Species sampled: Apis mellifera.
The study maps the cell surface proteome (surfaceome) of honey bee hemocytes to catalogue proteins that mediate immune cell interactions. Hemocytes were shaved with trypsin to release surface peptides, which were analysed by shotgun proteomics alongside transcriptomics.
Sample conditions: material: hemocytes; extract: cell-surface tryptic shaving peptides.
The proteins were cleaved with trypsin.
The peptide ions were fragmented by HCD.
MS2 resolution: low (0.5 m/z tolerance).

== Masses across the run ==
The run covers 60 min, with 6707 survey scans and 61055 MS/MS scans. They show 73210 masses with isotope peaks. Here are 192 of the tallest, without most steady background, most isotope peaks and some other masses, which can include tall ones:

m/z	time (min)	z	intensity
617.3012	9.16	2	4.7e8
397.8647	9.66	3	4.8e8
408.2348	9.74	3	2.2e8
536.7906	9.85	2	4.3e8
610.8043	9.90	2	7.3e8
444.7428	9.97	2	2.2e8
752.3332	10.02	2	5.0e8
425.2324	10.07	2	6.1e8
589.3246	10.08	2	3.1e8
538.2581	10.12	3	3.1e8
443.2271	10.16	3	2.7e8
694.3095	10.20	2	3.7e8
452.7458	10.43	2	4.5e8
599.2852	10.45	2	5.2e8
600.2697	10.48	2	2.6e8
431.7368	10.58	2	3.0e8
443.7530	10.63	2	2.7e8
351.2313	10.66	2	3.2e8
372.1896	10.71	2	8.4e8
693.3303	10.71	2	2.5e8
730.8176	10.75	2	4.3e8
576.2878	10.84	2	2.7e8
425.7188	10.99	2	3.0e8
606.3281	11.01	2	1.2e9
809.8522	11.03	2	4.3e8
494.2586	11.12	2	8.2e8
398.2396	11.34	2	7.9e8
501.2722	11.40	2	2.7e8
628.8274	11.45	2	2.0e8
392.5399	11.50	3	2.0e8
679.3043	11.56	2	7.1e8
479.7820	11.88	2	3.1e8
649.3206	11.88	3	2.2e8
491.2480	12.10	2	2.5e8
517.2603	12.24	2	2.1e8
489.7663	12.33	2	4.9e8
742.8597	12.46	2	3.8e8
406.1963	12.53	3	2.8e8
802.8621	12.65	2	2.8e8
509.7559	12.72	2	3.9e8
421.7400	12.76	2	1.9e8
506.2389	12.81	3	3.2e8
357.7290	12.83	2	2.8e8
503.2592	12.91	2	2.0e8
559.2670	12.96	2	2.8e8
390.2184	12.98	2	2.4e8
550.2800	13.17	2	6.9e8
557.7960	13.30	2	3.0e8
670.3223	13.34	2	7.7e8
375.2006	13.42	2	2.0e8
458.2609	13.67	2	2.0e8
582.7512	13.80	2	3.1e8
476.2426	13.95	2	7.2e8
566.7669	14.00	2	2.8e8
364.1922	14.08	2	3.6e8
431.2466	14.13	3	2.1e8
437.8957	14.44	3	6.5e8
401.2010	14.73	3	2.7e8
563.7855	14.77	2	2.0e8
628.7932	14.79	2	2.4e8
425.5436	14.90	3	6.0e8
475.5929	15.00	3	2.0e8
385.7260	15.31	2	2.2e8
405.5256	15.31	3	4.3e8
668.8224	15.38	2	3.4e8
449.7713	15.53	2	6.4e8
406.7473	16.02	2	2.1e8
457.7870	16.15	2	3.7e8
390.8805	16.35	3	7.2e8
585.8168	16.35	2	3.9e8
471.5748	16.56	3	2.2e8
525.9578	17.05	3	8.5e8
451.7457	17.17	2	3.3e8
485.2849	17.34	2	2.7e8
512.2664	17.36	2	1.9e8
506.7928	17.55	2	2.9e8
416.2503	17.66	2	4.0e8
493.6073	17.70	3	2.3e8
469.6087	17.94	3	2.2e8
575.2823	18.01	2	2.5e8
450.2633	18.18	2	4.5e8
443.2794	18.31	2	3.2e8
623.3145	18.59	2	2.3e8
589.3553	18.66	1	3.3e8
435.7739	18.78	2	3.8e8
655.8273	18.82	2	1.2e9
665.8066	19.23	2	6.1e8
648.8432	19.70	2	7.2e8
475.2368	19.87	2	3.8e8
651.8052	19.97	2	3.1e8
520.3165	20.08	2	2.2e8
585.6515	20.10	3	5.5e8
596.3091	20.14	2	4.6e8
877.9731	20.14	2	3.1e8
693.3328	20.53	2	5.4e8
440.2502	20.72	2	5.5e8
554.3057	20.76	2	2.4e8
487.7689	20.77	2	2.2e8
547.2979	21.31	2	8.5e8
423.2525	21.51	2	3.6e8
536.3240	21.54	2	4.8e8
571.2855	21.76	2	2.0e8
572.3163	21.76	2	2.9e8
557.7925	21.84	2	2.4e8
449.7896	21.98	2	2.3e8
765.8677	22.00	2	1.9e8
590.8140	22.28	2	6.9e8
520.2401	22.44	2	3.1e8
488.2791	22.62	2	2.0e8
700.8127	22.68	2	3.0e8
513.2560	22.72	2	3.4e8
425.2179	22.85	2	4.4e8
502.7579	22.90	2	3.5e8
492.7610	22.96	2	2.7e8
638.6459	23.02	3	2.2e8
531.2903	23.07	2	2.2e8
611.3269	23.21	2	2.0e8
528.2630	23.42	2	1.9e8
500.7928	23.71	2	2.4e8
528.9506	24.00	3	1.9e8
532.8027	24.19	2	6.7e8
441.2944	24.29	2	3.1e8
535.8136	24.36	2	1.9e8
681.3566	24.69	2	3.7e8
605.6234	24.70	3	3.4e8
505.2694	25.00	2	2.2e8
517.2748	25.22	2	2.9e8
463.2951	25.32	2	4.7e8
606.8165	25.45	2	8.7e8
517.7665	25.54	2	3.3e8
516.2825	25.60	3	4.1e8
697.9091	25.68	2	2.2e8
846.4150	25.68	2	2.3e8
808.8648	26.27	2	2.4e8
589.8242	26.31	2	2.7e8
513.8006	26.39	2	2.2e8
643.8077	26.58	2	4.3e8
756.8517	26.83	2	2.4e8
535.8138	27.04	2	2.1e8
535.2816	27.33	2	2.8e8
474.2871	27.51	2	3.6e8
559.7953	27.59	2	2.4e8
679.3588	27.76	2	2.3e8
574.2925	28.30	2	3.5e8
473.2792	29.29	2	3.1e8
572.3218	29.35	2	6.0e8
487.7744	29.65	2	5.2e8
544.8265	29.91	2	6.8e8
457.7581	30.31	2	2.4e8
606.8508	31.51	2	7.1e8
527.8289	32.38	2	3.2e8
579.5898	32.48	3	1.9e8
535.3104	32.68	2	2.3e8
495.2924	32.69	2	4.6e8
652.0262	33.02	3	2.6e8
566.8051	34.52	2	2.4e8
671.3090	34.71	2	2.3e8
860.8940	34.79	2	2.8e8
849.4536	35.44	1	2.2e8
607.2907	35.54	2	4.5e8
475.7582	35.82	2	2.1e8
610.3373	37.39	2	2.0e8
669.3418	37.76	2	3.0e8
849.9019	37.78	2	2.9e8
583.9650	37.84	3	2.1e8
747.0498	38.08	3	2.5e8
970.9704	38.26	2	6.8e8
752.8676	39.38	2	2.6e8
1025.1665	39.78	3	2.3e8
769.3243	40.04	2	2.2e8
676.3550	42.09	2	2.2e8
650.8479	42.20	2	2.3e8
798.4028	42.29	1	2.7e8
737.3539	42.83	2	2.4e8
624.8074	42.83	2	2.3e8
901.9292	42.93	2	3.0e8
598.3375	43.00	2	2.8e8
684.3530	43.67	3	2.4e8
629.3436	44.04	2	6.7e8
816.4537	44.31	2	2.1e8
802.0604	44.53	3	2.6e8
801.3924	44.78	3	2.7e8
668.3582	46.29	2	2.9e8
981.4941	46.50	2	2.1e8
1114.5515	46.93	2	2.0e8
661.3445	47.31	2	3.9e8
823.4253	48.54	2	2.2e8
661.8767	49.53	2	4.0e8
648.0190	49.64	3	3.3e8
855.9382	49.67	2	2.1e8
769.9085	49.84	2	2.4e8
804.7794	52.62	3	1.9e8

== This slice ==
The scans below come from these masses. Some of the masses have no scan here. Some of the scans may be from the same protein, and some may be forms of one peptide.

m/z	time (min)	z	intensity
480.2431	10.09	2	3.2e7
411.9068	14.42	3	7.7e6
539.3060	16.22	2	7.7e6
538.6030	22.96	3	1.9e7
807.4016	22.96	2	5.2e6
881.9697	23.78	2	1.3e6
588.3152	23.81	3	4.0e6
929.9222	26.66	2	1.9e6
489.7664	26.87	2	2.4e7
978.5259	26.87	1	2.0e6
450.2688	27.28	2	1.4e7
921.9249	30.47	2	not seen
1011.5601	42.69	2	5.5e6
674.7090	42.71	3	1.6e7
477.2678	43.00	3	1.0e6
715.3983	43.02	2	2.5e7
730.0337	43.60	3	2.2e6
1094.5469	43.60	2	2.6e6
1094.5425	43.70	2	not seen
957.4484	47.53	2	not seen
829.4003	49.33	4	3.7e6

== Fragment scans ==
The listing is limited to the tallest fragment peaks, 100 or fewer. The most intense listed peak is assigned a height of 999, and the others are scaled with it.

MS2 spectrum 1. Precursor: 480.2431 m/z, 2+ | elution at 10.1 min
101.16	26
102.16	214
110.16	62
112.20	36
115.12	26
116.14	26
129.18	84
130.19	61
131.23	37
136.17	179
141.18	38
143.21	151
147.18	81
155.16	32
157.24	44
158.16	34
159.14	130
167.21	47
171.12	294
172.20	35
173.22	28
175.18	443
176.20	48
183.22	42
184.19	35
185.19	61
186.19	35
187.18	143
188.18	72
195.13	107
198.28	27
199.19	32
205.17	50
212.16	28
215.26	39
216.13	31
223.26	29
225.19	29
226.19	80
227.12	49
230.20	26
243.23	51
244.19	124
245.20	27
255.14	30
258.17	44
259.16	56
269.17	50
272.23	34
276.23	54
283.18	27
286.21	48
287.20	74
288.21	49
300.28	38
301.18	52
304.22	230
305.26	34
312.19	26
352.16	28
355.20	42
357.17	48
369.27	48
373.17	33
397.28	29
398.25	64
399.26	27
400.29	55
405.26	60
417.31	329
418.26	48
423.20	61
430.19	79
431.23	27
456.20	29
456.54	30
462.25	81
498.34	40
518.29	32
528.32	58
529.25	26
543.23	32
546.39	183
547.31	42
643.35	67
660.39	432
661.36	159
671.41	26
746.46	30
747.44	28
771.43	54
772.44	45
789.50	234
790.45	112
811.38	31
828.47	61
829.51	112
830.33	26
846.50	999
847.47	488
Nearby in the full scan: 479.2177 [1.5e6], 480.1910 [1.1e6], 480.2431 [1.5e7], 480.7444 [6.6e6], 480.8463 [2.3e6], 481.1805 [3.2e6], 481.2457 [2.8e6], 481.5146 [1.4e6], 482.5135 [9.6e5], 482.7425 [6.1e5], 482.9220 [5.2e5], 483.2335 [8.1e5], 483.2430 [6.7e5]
Fragment matches:
ion	m/z
a2	143.21
b2	171.12
y1	175.18
a3	272.23
y2-H2O	286.21
y2-NH3	287.20
b3	300.28
y2	304.22
y3-NH3	400.29
y3	417.31
y3 M+1	418.26
y4-H2O	528.32
b5	543.23
y4	546.39
y4 M+1	547.31
y5-NH3	643.35
y5	660.39
y5 M+1	661.36
y6-H2O	771.43
y6	789.50
y6 M+1	790.45
y7-H2O	828.47
y7-NH3	829.51
y7-NH3 M+1	830.33
y7	846.50
y7 M+1	847.47
Call: LGENEIER
Assignment confidence: high
From: Mitochondrial-processing peptidase subunit beta (LOC410022, A0A7M7R5Y6)

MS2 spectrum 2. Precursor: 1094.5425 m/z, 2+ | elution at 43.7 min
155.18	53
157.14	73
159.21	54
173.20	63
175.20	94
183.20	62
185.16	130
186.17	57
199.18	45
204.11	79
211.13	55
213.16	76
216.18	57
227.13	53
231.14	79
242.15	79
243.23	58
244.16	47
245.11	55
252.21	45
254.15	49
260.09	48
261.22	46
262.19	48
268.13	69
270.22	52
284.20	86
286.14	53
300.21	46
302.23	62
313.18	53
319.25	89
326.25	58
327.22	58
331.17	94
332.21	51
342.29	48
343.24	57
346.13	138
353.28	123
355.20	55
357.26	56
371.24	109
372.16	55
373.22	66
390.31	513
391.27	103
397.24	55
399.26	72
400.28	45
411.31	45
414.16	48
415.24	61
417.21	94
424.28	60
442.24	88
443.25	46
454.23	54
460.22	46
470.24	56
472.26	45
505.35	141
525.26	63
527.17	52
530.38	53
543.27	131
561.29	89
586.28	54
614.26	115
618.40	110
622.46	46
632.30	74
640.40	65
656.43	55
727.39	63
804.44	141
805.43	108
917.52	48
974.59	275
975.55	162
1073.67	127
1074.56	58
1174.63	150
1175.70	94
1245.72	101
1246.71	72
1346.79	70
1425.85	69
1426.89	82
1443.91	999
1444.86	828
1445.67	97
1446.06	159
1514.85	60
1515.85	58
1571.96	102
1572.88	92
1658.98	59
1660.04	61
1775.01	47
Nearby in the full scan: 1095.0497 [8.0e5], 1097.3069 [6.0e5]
Fragment matches:
ion	m/z
imm W	159.21
y1	175.20
b2	185.16
y2-NH3	245.11
y2	262.19
b3	286.14
y3-NH3	302.23
y3	319.25
y4-NH3	373.22
y4	390.31
y4 M+1	391.27
b4-H2O	397.24
b4	415.24
y5	505.35
b5	530.38
y6	618.40
b7-H2O	656.43
b8-H2O	727.39
y7	804.44
y8	917.52
y9	974.59
y9 M+1	975.55
y10	1073.67
y10 M+1	1074.56
y11	1174.63
y11 M+1	1175.70
y12	1245.72
y12 M+1	1246.71
y13	1346.79
y14-H2O	1425.85
y14-NH3	1426.89
y14	1443.91
y14 M+1	1444.86
y15	1514.85
y15 M+1	1515.85
y16	1571.96
y16 M+1	1572.88
y17	1658.98
y17 M+1	1660.04
Call: IATEDSGAPTATVGLWIDAGSR
Assignment confidence: high
From: Mitochondrial-processing peptidase subunit beta (LOC410022, A0A7M7R5Y6)

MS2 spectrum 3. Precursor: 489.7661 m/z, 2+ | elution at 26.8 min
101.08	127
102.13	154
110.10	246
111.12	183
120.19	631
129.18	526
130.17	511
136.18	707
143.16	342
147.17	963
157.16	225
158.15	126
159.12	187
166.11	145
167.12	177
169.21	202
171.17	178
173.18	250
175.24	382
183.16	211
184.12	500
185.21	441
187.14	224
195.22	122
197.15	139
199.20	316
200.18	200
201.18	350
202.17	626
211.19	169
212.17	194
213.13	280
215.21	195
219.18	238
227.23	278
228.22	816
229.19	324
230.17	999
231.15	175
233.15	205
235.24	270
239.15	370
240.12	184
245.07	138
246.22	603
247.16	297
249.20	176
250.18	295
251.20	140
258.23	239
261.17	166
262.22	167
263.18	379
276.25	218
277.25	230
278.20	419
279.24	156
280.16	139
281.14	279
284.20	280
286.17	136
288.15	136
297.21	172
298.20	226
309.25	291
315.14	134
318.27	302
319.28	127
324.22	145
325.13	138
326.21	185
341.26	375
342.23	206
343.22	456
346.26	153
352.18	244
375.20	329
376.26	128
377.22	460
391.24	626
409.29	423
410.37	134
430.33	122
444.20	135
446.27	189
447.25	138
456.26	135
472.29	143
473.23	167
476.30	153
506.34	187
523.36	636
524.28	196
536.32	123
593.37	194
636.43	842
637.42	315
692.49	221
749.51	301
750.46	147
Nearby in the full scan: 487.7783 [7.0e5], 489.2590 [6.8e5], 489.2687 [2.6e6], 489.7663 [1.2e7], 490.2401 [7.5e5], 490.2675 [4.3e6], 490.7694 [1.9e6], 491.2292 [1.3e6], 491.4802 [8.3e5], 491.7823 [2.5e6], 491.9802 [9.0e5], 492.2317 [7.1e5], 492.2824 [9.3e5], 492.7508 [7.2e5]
Fragment matches:
ion	m/z
y1-H2O	129.18
imm Y	136.18
y1	147.17
a2	202.17
b2-H2O	212.17
b2-NH3	213.13
y2-H2O	228.22
b2	230.17
y2	246.22
a3	315.14
b3-NH3	326.21
b3	343.22
y3-H2O	391.24
y3	409.29
y3 M+1	410.37
b4	456.26
y4-NH3	506.34
y4	523.36
y4 M+1	524.28
y5	636.43
y5 M+1	637.42
y6	749.51
y6 M+1	750.46
Call: NDLLNYVK
Assignment confidence: high
From: Mitochondrial-processing peptidase subunit beta (LOC410022, A0A7M7R5Y6)

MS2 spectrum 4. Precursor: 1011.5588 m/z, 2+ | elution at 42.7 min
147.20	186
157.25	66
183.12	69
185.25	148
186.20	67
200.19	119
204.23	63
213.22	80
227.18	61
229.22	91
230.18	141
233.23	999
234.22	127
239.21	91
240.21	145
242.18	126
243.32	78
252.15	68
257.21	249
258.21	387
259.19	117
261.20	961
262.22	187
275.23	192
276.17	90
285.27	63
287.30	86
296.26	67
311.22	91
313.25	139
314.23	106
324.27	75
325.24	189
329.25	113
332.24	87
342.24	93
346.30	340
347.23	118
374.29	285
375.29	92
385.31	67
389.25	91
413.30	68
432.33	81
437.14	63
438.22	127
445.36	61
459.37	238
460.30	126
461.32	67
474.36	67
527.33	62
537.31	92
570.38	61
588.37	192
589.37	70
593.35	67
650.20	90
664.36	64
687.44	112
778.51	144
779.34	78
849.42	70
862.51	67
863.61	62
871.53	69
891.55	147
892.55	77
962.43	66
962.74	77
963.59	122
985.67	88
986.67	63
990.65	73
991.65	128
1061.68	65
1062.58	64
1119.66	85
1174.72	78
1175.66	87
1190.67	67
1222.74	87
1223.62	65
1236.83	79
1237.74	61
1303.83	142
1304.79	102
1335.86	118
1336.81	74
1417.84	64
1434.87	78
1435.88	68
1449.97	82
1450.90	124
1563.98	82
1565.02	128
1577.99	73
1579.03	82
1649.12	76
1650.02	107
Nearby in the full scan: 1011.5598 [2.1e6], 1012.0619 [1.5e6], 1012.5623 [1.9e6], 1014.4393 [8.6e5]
Fragment matches:
ion	m/z
y1	147.20
a2	233.23
y2-H2O	257.21
y2-NH3	258.21
b2	261.20
y2	275.23
y3-NH3	329.25
y3 or a3	346.30
b3	374.29
b3 M+1	375.29
b4	445.36
y4	459.37
a5	474.36
y5-H2O	570.38
y5	588.37
y5 M+1	589.37
b8 or y6	687.44
y8	871.53
y9	985.67
y9 M+1	986.67
b13	1222.74
b13 M+1	1223.62
y11	1236.83
y11 M+1	1237.74
y12 or b14	1335.86
b15-NH3	1417.84
b15	1434.87
b15 M+1	1435.88
y14	1449.97
b16	1563.98
y16	1577.99
y16 M+1	1579.03
Call: FILAGAGGVNHNALVELAQK
Assignment confidence: high
From: Mitochondrial-processing peptidase subunit beta (LOC410022, A0A7M7R5Y6)

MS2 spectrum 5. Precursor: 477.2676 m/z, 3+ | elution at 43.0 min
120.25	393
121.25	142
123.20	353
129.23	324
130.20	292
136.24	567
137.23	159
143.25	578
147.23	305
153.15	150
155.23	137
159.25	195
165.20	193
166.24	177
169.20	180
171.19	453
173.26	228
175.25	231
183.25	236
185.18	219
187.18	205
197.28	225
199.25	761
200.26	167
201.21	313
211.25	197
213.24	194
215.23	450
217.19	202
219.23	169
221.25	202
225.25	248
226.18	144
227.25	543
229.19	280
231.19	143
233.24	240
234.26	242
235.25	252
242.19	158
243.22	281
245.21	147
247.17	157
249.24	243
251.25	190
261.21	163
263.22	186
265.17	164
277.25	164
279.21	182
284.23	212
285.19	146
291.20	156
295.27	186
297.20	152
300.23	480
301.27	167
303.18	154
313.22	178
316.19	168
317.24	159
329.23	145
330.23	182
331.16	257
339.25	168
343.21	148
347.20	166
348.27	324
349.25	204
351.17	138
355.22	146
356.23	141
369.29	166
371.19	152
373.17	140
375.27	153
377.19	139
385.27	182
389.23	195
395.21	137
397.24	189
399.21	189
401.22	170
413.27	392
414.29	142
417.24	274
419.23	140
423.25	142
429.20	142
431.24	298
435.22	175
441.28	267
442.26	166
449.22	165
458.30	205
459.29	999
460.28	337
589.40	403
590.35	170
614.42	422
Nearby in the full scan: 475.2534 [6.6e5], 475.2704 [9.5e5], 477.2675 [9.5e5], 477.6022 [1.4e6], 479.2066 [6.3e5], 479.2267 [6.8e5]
Fragment matches:
ion	m/z
a2	143.25
y1	147.23
b2-H2O	153.15
b2	171.19
y2	234.26
b3	300.23
y3	348.27
b4	413.27
b4 M+1	414.29
y5	589.40
y5 M+1	590.35
Call: AVEILSDIIQNSK
Assignment confidence: high
From: Mitochondrial-processing peptidase subunit beta (LOC410022, A0A7M7R5Y6)

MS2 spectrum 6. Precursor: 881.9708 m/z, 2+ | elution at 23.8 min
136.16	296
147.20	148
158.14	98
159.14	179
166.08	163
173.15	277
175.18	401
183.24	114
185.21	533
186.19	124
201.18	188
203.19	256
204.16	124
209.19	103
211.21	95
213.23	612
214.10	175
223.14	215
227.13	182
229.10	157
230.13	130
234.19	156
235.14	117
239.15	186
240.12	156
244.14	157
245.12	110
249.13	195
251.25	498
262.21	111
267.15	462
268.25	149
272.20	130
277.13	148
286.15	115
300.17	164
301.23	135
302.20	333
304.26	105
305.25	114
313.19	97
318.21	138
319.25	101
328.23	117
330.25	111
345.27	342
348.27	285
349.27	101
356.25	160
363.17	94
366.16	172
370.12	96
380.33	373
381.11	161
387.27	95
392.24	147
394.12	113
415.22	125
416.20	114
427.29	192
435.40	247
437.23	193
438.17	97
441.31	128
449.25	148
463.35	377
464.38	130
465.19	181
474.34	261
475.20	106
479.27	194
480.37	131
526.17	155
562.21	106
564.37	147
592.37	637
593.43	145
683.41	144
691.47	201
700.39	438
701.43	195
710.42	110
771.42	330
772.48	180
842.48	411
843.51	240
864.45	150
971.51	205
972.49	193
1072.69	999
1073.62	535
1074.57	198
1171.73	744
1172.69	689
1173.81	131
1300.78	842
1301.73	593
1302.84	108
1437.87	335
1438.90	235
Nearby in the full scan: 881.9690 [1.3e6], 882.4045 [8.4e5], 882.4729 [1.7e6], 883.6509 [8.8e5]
Fragment matches:
ion	m/z
y1-NH3	158.14
y1	175.18
a2	185.21
b2	213.23
y3-NH3	328.23
y3	345.27
a4	435.40
b4	463.35
b4 M+1	464.38
y4	474.34
y4 M+1	475.20
a5	564.37
b5	592.37
b5 M+1	593.43
y6-NH3	683.41
b6	691.47
y6	700.39
y6 M+1	701.43
y7	771.42
y7 M+1	772.48
y8	842.48
y8 M+1	843.51
y9	971.51
y10	1072.69
y10 M+1	1073.62
y11	1171.73
y11 M+1	1172.69
y12	1300.78
y12 M+1	1301.73
y13	1437.87
y13 M+1	1438.90
Call: VIIHEVTEAAPEEAVR
Assignment confidence: high
From: Splicing factor 45 (409696, A0A7M7R3W0)

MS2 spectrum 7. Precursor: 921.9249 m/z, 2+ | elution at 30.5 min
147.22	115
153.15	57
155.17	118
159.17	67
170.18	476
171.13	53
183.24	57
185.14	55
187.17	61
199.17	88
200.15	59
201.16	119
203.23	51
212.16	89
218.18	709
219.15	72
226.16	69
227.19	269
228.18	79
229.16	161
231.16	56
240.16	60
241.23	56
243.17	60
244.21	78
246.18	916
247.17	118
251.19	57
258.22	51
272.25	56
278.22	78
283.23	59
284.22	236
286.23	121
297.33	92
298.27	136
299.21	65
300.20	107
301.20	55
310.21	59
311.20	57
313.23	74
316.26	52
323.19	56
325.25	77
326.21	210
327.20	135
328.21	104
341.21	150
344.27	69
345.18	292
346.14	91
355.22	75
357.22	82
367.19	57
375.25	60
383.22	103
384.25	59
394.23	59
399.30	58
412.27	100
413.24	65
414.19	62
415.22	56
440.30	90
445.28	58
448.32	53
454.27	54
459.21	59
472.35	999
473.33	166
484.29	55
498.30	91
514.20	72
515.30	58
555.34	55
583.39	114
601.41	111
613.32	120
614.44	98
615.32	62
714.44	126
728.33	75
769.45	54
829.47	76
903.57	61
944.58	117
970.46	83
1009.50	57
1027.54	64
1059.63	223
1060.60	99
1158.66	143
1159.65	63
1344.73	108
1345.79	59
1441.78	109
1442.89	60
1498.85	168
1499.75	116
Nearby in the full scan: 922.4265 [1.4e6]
Fragment matches:
ion	m/z
y1	147.22
a2	218.18
b2-NH3	229.16
b2 or y2	246.18
b3	345.18
y3-H2O	357.22
y3	375.25
y4-H2O	454.27
y4	472.35
y4 M+1	473.33
y5-H2O	583.39
y5	601.41
y6	714.44
y7	829.47
y8	944.58
y9	1059.63
y9 M+1	1060.60
y10	1158.66
y10 M+1	1159.65
y12	1344.73
y12 M+1	1345.79
y13	1441.78
y13 M+1	1442.89
y14	1498.85
y14 M+1	1499.75
Call: NMVGPGEVDDDLEPEVK
Assignment confidence: high
From: Splicing factor 45 (409696, A0A7M7R3W0)

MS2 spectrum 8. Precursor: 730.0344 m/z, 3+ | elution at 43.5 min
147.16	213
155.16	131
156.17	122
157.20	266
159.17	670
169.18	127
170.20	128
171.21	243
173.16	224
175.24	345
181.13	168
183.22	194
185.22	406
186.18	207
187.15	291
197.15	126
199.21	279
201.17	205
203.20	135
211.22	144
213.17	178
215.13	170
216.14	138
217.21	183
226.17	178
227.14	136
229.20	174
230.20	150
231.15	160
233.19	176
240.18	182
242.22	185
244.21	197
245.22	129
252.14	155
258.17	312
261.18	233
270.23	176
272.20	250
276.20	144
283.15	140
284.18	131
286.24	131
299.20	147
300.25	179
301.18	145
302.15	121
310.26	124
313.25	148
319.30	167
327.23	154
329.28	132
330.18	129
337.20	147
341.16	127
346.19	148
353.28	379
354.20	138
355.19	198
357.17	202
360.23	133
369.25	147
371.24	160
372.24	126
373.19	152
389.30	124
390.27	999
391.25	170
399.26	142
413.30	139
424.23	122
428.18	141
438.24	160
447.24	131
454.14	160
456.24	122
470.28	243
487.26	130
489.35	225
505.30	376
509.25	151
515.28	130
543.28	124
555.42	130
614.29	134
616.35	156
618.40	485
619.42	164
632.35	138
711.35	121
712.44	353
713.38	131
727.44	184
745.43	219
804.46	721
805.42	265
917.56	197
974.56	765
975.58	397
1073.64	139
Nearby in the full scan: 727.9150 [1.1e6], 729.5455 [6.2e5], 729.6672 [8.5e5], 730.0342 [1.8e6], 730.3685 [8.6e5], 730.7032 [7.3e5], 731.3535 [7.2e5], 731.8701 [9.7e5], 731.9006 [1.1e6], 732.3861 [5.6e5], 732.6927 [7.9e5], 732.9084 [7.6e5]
Same neutral mass as scan 2, in a different charge state and at about the same time. Recurring here: scan 2's y3, y4, y5, y6, y7, y8, y9 and y10.
Fragment matches:
ion	m/z
a2 or y1-H2O	157.20
imm W	159.17
y1	175.24
b2	185.22
y2-H2O	244.21
a3	258.17
b3	286.24
y3	319.30
y4	390.27
y4 M+1	391.25
y5-H2O	487.26
y5	505.30
y6	618.40
y6 M+1	619.42
b8-H2O	727.44
b8	745.43
y7	804.46
y7 M+1	805.42
y8	917.56
y9	974.56
y9 M+1	975.58
y10	1073.64
Call: IATEDSGAPTATVGLWIDAGSR
Assignment confidence: high
From: Mitochondrial-processing peptidase subunit beta (LOC410022, A0A7M7R5Y6)

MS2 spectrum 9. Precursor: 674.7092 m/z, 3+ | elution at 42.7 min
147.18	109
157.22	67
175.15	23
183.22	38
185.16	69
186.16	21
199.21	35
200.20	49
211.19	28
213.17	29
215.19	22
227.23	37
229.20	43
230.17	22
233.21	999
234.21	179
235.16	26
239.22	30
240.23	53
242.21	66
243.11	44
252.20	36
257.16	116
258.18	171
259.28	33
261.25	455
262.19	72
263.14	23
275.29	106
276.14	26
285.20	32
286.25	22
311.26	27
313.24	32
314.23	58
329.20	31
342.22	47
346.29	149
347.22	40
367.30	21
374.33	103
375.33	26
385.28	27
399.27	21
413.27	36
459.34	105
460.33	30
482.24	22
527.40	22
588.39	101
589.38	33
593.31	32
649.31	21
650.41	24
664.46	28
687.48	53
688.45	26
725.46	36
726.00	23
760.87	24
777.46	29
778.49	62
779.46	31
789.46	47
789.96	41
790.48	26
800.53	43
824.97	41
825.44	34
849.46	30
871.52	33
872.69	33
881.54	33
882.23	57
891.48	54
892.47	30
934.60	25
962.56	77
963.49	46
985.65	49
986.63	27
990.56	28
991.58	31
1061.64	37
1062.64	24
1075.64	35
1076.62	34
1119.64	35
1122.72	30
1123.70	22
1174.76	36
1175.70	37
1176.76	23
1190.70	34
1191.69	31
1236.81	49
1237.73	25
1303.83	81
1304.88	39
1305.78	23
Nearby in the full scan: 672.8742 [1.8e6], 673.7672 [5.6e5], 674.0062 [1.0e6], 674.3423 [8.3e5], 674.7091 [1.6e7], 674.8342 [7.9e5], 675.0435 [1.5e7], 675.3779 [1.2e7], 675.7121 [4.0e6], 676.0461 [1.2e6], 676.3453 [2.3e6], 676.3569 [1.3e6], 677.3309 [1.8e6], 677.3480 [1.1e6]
Same neutral mass as scan 4, at another charge and at about the same time. Recurring here: scan 4's b3, y1, y2, y4, y5, y8, y9 and y11.
Fragment matches:
ion	m/z
y1	147.18
a2	233.21
y2-H2O	257.16
y2-NH3	258.18
b2	261.25
y2	275.29
y3	346.29
b3	374.33
b3 M+1	375.33
y4	459.34
y4 M+1	460.33
y5	588.39
y5 M+1	589.38
y14++	725.46
y16++	789.46
y7	800.53
y17++	824.97
y8	871.52
y18++	881.54
y9	985.65
y9 M+1	986.63
y10	1122.72
y10 M+1	1123.70
y11	1236.81
y11 M+1	1237.73
Call: FILAGAGGVNHNALVELAQK
Assignment confidence: high
From: Mitochondrial-processing peptidase subunit beta (LOC410022, A0A7M7R5Y6)

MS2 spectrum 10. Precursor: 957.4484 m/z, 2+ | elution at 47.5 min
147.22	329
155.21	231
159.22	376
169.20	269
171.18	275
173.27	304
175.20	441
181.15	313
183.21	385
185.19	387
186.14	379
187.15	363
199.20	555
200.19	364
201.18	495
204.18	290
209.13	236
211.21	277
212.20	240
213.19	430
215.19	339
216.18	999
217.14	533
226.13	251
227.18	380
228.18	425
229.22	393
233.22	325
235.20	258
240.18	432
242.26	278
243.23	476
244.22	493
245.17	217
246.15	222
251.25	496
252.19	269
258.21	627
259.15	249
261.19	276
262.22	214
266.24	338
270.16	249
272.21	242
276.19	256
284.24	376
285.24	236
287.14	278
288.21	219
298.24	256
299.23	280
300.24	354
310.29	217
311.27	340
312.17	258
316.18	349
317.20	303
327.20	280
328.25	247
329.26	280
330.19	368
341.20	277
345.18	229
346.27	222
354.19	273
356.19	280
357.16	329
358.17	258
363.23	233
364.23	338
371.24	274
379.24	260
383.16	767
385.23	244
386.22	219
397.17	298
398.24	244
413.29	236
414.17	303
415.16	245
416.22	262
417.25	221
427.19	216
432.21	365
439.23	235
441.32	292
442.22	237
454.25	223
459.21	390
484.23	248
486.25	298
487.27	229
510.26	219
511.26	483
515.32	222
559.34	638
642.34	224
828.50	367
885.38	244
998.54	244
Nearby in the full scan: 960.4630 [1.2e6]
Fragment matches:
ion	m/z
b2	216.18
y2-H2O	228.18
y2	246.15
b3-H2O	299.23
y3	383.16
b4-H2O	414.17
b4	432.21
y4	454.25
y5	511.26
y6	642.34
y8	885.38
y9	998.54
Call: SQTDLELEIENMGAHLN
Assignment confidence: fairly high
From: Mitochondrial-processing peptidase subunit beta (LOC410022, A0A7M7R5Y6)

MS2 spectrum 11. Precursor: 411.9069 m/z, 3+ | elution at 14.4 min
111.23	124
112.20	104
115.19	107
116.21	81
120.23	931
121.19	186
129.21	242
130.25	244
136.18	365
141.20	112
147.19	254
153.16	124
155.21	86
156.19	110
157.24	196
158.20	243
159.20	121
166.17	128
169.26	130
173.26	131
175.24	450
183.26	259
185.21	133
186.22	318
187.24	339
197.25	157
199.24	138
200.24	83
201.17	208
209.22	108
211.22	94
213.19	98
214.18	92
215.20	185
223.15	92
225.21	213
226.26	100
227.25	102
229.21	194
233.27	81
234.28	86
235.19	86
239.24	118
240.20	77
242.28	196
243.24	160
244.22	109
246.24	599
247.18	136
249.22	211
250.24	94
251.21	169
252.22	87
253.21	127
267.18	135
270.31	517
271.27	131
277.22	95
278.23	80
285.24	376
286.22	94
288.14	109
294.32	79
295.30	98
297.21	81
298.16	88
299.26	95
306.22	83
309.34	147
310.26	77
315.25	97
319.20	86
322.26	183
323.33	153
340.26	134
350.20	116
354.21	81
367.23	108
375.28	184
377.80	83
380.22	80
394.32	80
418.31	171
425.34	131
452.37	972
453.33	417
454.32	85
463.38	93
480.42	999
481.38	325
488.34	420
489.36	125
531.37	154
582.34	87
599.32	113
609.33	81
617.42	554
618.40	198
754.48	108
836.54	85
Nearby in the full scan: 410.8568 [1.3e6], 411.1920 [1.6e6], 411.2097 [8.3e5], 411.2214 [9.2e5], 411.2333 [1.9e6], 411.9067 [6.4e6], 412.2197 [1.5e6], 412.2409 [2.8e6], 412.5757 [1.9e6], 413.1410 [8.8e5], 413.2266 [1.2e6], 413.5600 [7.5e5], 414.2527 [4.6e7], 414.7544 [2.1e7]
Fragment matches:
ion	m/z
a1	129.21
y1-NH3	158.20
y1	175.24
y2-NH3	229.21
a2	242.28
y2	246.24
b2-NH3	253.21
b2	270.31
y5++ or b5++	309.34
b3	367.23
y3	375.28
y6++	377.80
b4-NH3	463.38
b4	480.42
b4 M+1	481.38
y4	488.34
y4 M+1	489.36
y5	617.42
y5 M+1	618.40
y6	754.48
Call: RIPLHELEAR
Assignment confidence: high
From: Mitochondrial-processing peptidase subunit beta (LOC410022, A0A7M7R5Y6)

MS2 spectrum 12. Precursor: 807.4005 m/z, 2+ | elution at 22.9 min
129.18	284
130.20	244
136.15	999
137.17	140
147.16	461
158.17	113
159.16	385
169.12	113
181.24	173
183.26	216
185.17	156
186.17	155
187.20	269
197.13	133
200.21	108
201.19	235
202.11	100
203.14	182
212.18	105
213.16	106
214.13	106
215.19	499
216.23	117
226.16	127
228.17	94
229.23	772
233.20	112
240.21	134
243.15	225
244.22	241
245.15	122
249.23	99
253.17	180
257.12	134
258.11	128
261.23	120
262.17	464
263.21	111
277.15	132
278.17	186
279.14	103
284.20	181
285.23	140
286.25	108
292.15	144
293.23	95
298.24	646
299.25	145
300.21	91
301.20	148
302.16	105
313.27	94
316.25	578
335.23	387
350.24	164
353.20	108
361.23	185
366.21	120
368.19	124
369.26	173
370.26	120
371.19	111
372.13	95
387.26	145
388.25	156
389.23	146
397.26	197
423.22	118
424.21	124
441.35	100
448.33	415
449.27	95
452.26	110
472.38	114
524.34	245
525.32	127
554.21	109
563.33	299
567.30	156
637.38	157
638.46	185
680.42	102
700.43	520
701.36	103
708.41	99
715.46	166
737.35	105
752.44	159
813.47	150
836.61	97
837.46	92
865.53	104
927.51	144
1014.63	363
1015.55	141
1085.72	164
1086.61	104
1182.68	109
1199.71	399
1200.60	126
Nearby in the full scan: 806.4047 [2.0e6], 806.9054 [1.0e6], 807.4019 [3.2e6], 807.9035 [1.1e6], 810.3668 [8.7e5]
Fragment matches:
ion	m/z
y1-H2O	129.18
y1	147.16
a2	201.19
b2	229.23
y2-NH3	261.23
y2	278.17
b3-H2O	298.24
b3	316.25
y3	335.23
a4	387.26
b4-H2O	397.26
y4	448.33
y4 M+1	449.27
y5	563.33
y6	700.43
y6 M+1	701.36
y7	813.47
y8	927.51
y9	1014.63
y9 M+1	1015.55
y10	1085.72
y10 M+1	1086.61
y11	1199.71
y11 M+1	1200.60
Call: IDSVNASNIHDIGMK
Assignment confidence: high
From: Mitochondrial-processing peptidase subunit beta (LOC410022, A0A7M7R5Y6)

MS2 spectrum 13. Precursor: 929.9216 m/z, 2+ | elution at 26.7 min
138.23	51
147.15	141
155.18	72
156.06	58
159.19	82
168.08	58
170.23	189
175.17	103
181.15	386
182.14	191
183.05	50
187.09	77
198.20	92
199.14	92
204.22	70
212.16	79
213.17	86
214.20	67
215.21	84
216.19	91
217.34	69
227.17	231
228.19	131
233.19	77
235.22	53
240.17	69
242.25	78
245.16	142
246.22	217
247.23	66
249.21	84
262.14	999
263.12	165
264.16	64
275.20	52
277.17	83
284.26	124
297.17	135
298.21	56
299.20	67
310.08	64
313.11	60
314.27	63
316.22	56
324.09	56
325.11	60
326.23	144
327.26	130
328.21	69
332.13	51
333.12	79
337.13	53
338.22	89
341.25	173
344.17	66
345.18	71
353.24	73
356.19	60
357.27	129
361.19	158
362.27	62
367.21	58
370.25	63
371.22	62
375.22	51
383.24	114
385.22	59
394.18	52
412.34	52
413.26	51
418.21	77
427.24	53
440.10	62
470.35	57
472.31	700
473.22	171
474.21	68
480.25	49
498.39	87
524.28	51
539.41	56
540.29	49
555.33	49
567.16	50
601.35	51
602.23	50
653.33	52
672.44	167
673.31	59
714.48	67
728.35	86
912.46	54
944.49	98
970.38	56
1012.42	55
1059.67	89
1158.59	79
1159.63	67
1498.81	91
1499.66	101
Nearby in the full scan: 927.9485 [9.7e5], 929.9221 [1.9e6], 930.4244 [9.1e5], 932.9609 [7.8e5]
Relative to scan 7, the neutral mass is about 15.99 Da heavier. Shared peaks include scan 7's y3, y4, y5, y6, y8, y9, y10 and y14. Shifted by that mass: scan 7's b3 to 361.19.
Fragment matches:
ion	m/z
y1	147.15
b2-NH3	245.16
y2	246.22
b2	262.14
a3	333.12
b3-NH3	344.17
y3-H2O	357.27
b3	361.19
y3	375.22
b4	418.21
y4	472.31
y4 M+1	473.22
b6-NH3	555.33
y5	601.35
y6	714.48
y8	944.49
b10-H2O	1012.42
y9	1059.67
y10	1158.59
y10 M+1	1159.63
y14	1498.81
y14 M+1	1499.66
Call: NM(+15.99)VGPGEVDDDLEPEVK
Assignment confidence: high
From: Splicing factor 45 (409696, A0A7M7R3W0)

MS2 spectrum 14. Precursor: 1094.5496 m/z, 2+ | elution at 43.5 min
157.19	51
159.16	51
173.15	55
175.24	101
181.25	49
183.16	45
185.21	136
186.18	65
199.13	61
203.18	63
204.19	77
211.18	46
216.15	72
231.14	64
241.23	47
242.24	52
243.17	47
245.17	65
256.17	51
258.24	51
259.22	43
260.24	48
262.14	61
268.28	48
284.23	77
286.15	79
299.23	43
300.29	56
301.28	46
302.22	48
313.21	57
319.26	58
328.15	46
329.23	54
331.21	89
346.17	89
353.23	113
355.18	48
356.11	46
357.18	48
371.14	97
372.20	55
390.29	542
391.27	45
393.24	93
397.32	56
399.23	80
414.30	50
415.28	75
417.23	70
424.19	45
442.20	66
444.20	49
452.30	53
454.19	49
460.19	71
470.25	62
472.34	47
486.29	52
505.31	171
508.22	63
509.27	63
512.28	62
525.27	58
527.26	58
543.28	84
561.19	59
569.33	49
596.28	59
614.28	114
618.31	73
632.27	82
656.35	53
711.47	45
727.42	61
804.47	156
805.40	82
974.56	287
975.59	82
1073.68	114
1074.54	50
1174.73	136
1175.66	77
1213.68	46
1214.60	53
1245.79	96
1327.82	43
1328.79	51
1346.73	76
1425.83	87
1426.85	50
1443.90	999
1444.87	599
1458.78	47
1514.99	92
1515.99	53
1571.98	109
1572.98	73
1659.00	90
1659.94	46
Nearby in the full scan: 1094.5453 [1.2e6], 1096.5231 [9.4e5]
The same neutral mass as scan 8, at another charge and at about the same time. Shared peaks include scan 8's y1, y3, y4, y5, y6, y7, y9 and y10.
Fragment matches:
ion	m/z
imm W	159.16
y1	175.24
b2	185.21
y2-NH3	245.17
a3	258.24
y2	262.14
b3-H2O	268.28
y3-NH3	302.22
y3	319.26
y4	390.29
y4 M+1	391.27
b4-H2O	397.32
b4	415.28
y5	505.31
b5-H2O	512.28
y6	618.31
b7-H2O	656.35
b8-H2O	727.42
y7	804.47
y7 M+1	805.40
y9	974.56
y9 M+1	975.59
y10	1073.68
y10 M+1	1074.54
y11	1174.73
y11 M+1	1175.66
b13	1214.60
y12	1245.79
y13-H2O	1328.79
y13	1346.73
y14-H2O	1425.83
y14	1443.90
y14 M+1	1444.87
y15	1514.99
y15 M+1	1515.99
y16	1571.98
y16 M+1	1572.98
y17	1659.00
y17 M+1	1659.94
Call: IATEDSGAPTATVGLWIDAGSR
Assignment confidence: high
From: Mitochondrial-processing peptidase subunit beta (LOC410022, A0A7M7R5Y6)

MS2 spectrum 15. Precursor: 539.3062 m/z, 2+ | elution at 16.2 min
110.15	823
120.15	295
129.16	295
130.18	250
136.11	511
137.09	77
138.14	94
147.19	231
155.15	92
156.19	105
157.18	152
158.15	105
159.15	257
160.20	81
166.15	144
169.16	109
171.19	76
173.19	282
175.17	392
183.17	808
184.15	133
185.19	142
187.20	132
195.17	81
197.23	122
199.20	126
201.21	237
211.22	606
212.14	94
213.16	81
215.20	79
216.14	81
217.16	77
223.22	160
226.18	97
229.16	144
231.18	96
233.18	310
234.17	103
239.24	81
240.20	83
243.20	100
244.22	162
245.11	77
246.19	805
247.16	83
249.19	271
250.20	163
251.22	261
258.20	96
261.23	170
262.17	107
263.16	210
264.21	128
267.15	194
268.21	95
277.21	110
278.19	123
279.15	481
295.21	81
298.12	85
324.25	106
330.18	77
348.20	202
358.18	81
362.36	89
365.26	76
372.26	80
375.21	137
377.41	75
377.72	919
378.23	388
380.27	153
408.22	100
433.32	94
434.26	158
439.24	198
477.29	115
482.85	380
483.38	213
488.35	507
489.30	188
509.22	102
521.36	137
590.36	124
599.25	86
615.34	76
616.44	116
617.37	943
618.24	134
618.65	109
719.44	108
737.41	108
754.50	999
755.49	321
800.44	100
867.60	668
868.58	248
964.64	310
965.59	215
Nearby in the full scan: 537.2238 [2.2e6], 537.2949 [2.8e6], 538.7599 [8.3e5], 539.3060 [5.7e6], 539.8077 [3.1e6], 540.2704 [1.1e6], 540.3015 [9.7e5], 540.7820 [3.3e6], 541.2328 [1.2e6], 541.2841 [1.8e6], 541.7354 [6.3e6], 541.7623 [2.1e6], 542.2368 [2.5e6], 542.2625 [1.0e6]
Relative to scan 11, the neutral mass is about 156.10 Da lighter. Shared peaks include that scan's y1, y2, y3, y4, y5, y6 and y6++. Moved by the same mass: that scan's b3 to 211.22 (b2 here), b4 to 324.25 (b3 here).
Fragment matches:
ion	m/z
imm H	110.15
y1-H2O	157.18
y1	175.17
a2	183.17
b2	211.22
y2-NH3	229.16
y2	246.19
b3	324.25
y3	375.21
y6++	377.72
y7++	434.26
y8++	482.85
y4	488.35
y4 M+1	489.30
b5	590.36
y5	617.37
y5 M+1	618.24
y6-NH3	737.41
y6	754.50
y6 M+1	755.49
y7	867.60
y7 M+1	868.58
y8	964.64
y8 M+1	965.59
Call: IPLHELEAR
Assignment confidence: high
From: Mitochondrial-processing peptidase subunit beta (LOC410022, A0A7M7R5Y6)

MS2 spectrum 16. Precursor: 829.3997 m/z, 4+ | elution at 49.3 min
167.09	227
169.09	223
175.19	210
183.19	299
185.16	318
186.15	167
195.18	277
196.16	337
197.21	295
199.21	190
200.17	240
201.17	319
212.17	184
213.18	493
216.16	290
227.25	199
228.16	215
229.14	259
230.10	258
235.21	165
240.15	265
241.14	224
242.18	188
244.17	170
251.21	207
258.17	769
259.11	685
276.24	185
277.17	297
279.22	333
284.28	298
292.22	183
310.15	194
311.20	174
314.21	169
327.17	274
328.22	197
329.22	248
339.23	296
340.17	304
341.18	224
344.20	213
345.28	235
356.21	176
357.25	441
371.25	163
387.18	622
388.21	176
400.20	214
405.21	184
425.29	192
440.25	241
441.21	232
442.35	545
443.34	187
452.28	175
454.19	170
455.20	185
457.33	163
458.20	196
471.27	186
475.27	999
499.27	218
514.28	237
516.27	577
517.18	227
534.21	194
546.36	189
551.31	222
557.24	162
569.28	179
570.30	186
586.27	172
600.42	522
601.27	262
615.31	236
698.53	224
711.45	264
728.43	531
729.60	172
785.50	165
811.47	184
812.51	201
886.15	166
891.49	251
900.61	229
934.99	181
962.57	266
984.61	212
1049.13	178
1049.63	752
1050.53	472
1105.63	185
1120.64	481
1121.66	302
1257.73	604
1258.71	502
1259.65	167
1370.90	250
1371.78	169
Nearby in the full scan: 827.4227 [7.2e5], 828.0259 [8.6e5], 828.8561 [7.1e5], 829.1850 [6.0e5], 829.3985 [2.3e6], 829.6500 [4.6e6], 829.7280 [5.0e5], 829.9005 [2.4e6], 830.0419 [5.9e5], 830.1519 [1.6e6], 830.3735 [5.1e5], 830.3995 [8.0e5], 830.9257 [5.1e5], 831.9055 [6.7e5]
Fragment matches:
ion	m/z
y1	175.19
b2	277.17
y3	345.28
b3-H2O	387.18
b3	405.21
y4-NH3	425.29
y4	442.35
y4 M+1	443.34
b4-H2O	516.27
b4	534.21
y6	600.42
y6 M+1	601.27
b5-H2O	615.31
y7-NH3	711.45
y7	728.43
y7 M+1	729.60
y8	891.49
y17++	934.99
y9	962.57
y18++	984.61
y19++	1049.13
y10	1049.63
y10 M+1	1050.53
y11	1120.64
y11 M+1	1121.66
y12	1257.73
y12 M+1	1258.71
y13	1370.90
y13 M+1	1371.78
Call: EM(+15.99)QEVETNLQEVVFDHLHASAYQGTPLGR
Assignment confidence: high
From: Mitochondrial-processing peptidase subunit beta (LOC410022, A0A7M7R5Y6)

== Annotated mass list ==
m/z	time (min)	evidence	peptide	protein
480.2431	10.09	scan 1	LGENEIER	Mitochondrial-processing peptidase subunit beta (A0A7M7R5Y6)
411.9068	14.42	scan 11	RIPLHELEAR	Mitochondrial-processing peptidase subunit beta (A0A7M7R5Y6)
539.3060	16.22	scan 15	IPLHELEAR	Mitochondrial-processing peptidase subunit beta (A0A7M7R5Y6)
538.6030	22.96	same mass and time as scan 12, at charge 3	IDSVNASNIHDIGMK	Mitochondrial-processing peptidase subunit beta (A0A7M7R5Y6)
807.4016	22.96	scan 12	IDSVNASNIHDIGMK	Mitochondrial-processing peptidase subunit beta (A0A7M7R5Y6)
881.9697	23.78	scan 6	VIIHEVTEAAPEEAVR	Splicing factor 45 (A0A7M7R3W0)
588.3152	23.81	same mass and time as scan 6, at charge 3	VIIHEVTEAAPEEAVR	Splicing factor 45 (A0A7M7R3W0)
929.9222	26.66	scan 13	NM(+15.99)VGPGEVDDDLEPEVK	Splicing factor 45 (A0A7M7R3W0)
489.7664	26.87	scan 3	NDLLNYVK	Mitochondrial-processing peptidase subunit beta (A0A7M7R5Y6)
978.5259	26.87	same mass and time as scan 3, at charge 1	NDLLNYVK	Mitochondrial-processing peptidase subunit beta (A0A7M7R5Y6)
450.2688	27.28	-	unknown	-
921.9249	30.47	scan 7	NMVGPGEVDDDLEPEVK	Splicing factor 45 (A0A7M7R3W0)
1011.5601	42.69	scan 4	FILAGAGGVNHNALVELAQK	Mitochondrial-processing peptidase subunit beta (A0A7M7R5Y6)
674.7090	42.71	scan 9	FILAGAGGVNHNALVELAQK	Mitochondrial-processing peptidase subunit beta (A0A7M7R5Y6)
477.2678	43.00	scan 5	AVEILSDIIQNSK	Mitochondrial-processing peptidase subunit beta (A0A7M7R5Y6)
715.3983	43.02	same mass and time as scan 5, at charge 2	AVEILSDIIQNSK	Mitochondrial-processing peptidase subunit beta (A0A7M7R5Y6)
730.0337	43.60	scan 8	IATEDSGAPTATVGLWIDAGSR	Mitochondrial-processing peptidase subunit beta (A0A7M7R5Y6)
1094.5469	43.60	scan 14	IATEDSGAPTATVGLWIDAGSR	Mitochondrial-processing peptidase subunit beta (A0A7M7R5Y6)
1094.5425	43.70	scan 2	IATEDSGAPTATVGLWIDAGSR	Mitochondrial-processing peptidase subunit beta (A0A7M7R5Y6)
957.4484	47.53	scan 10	SQTDLELEIENMGAHLN	Mitochondrial-processing peptidase subunit beta (A0A7M7R5Y6)
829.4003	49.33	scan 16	EM(+15.99)QEVETNLQEVVFDHLHASAYQGTPLGR	Mitochondrial-processing peptidase subunit beta (A0A7M7R5Y6)

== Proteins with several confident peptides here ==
- Scans 1, 2, 3, 4, 5, 8, 9, 10, 11, 12, 14, 15 and 16: 10 peptides of Mitochondrial-processing peptidase subunit beta (LOC410022, A0A7M7R5Y6). These scans cover residues 56-77, 102-118, 140-160, 168-196, 211-218, 226-245 and 420-444 of its 477 residues.
- Scans 6, 7 and 13: 2 peptides of Splicing factor 45 (409696, A0A7M7R3W0). These scans cover residues 292-308 and 321-336 of its 381 residues.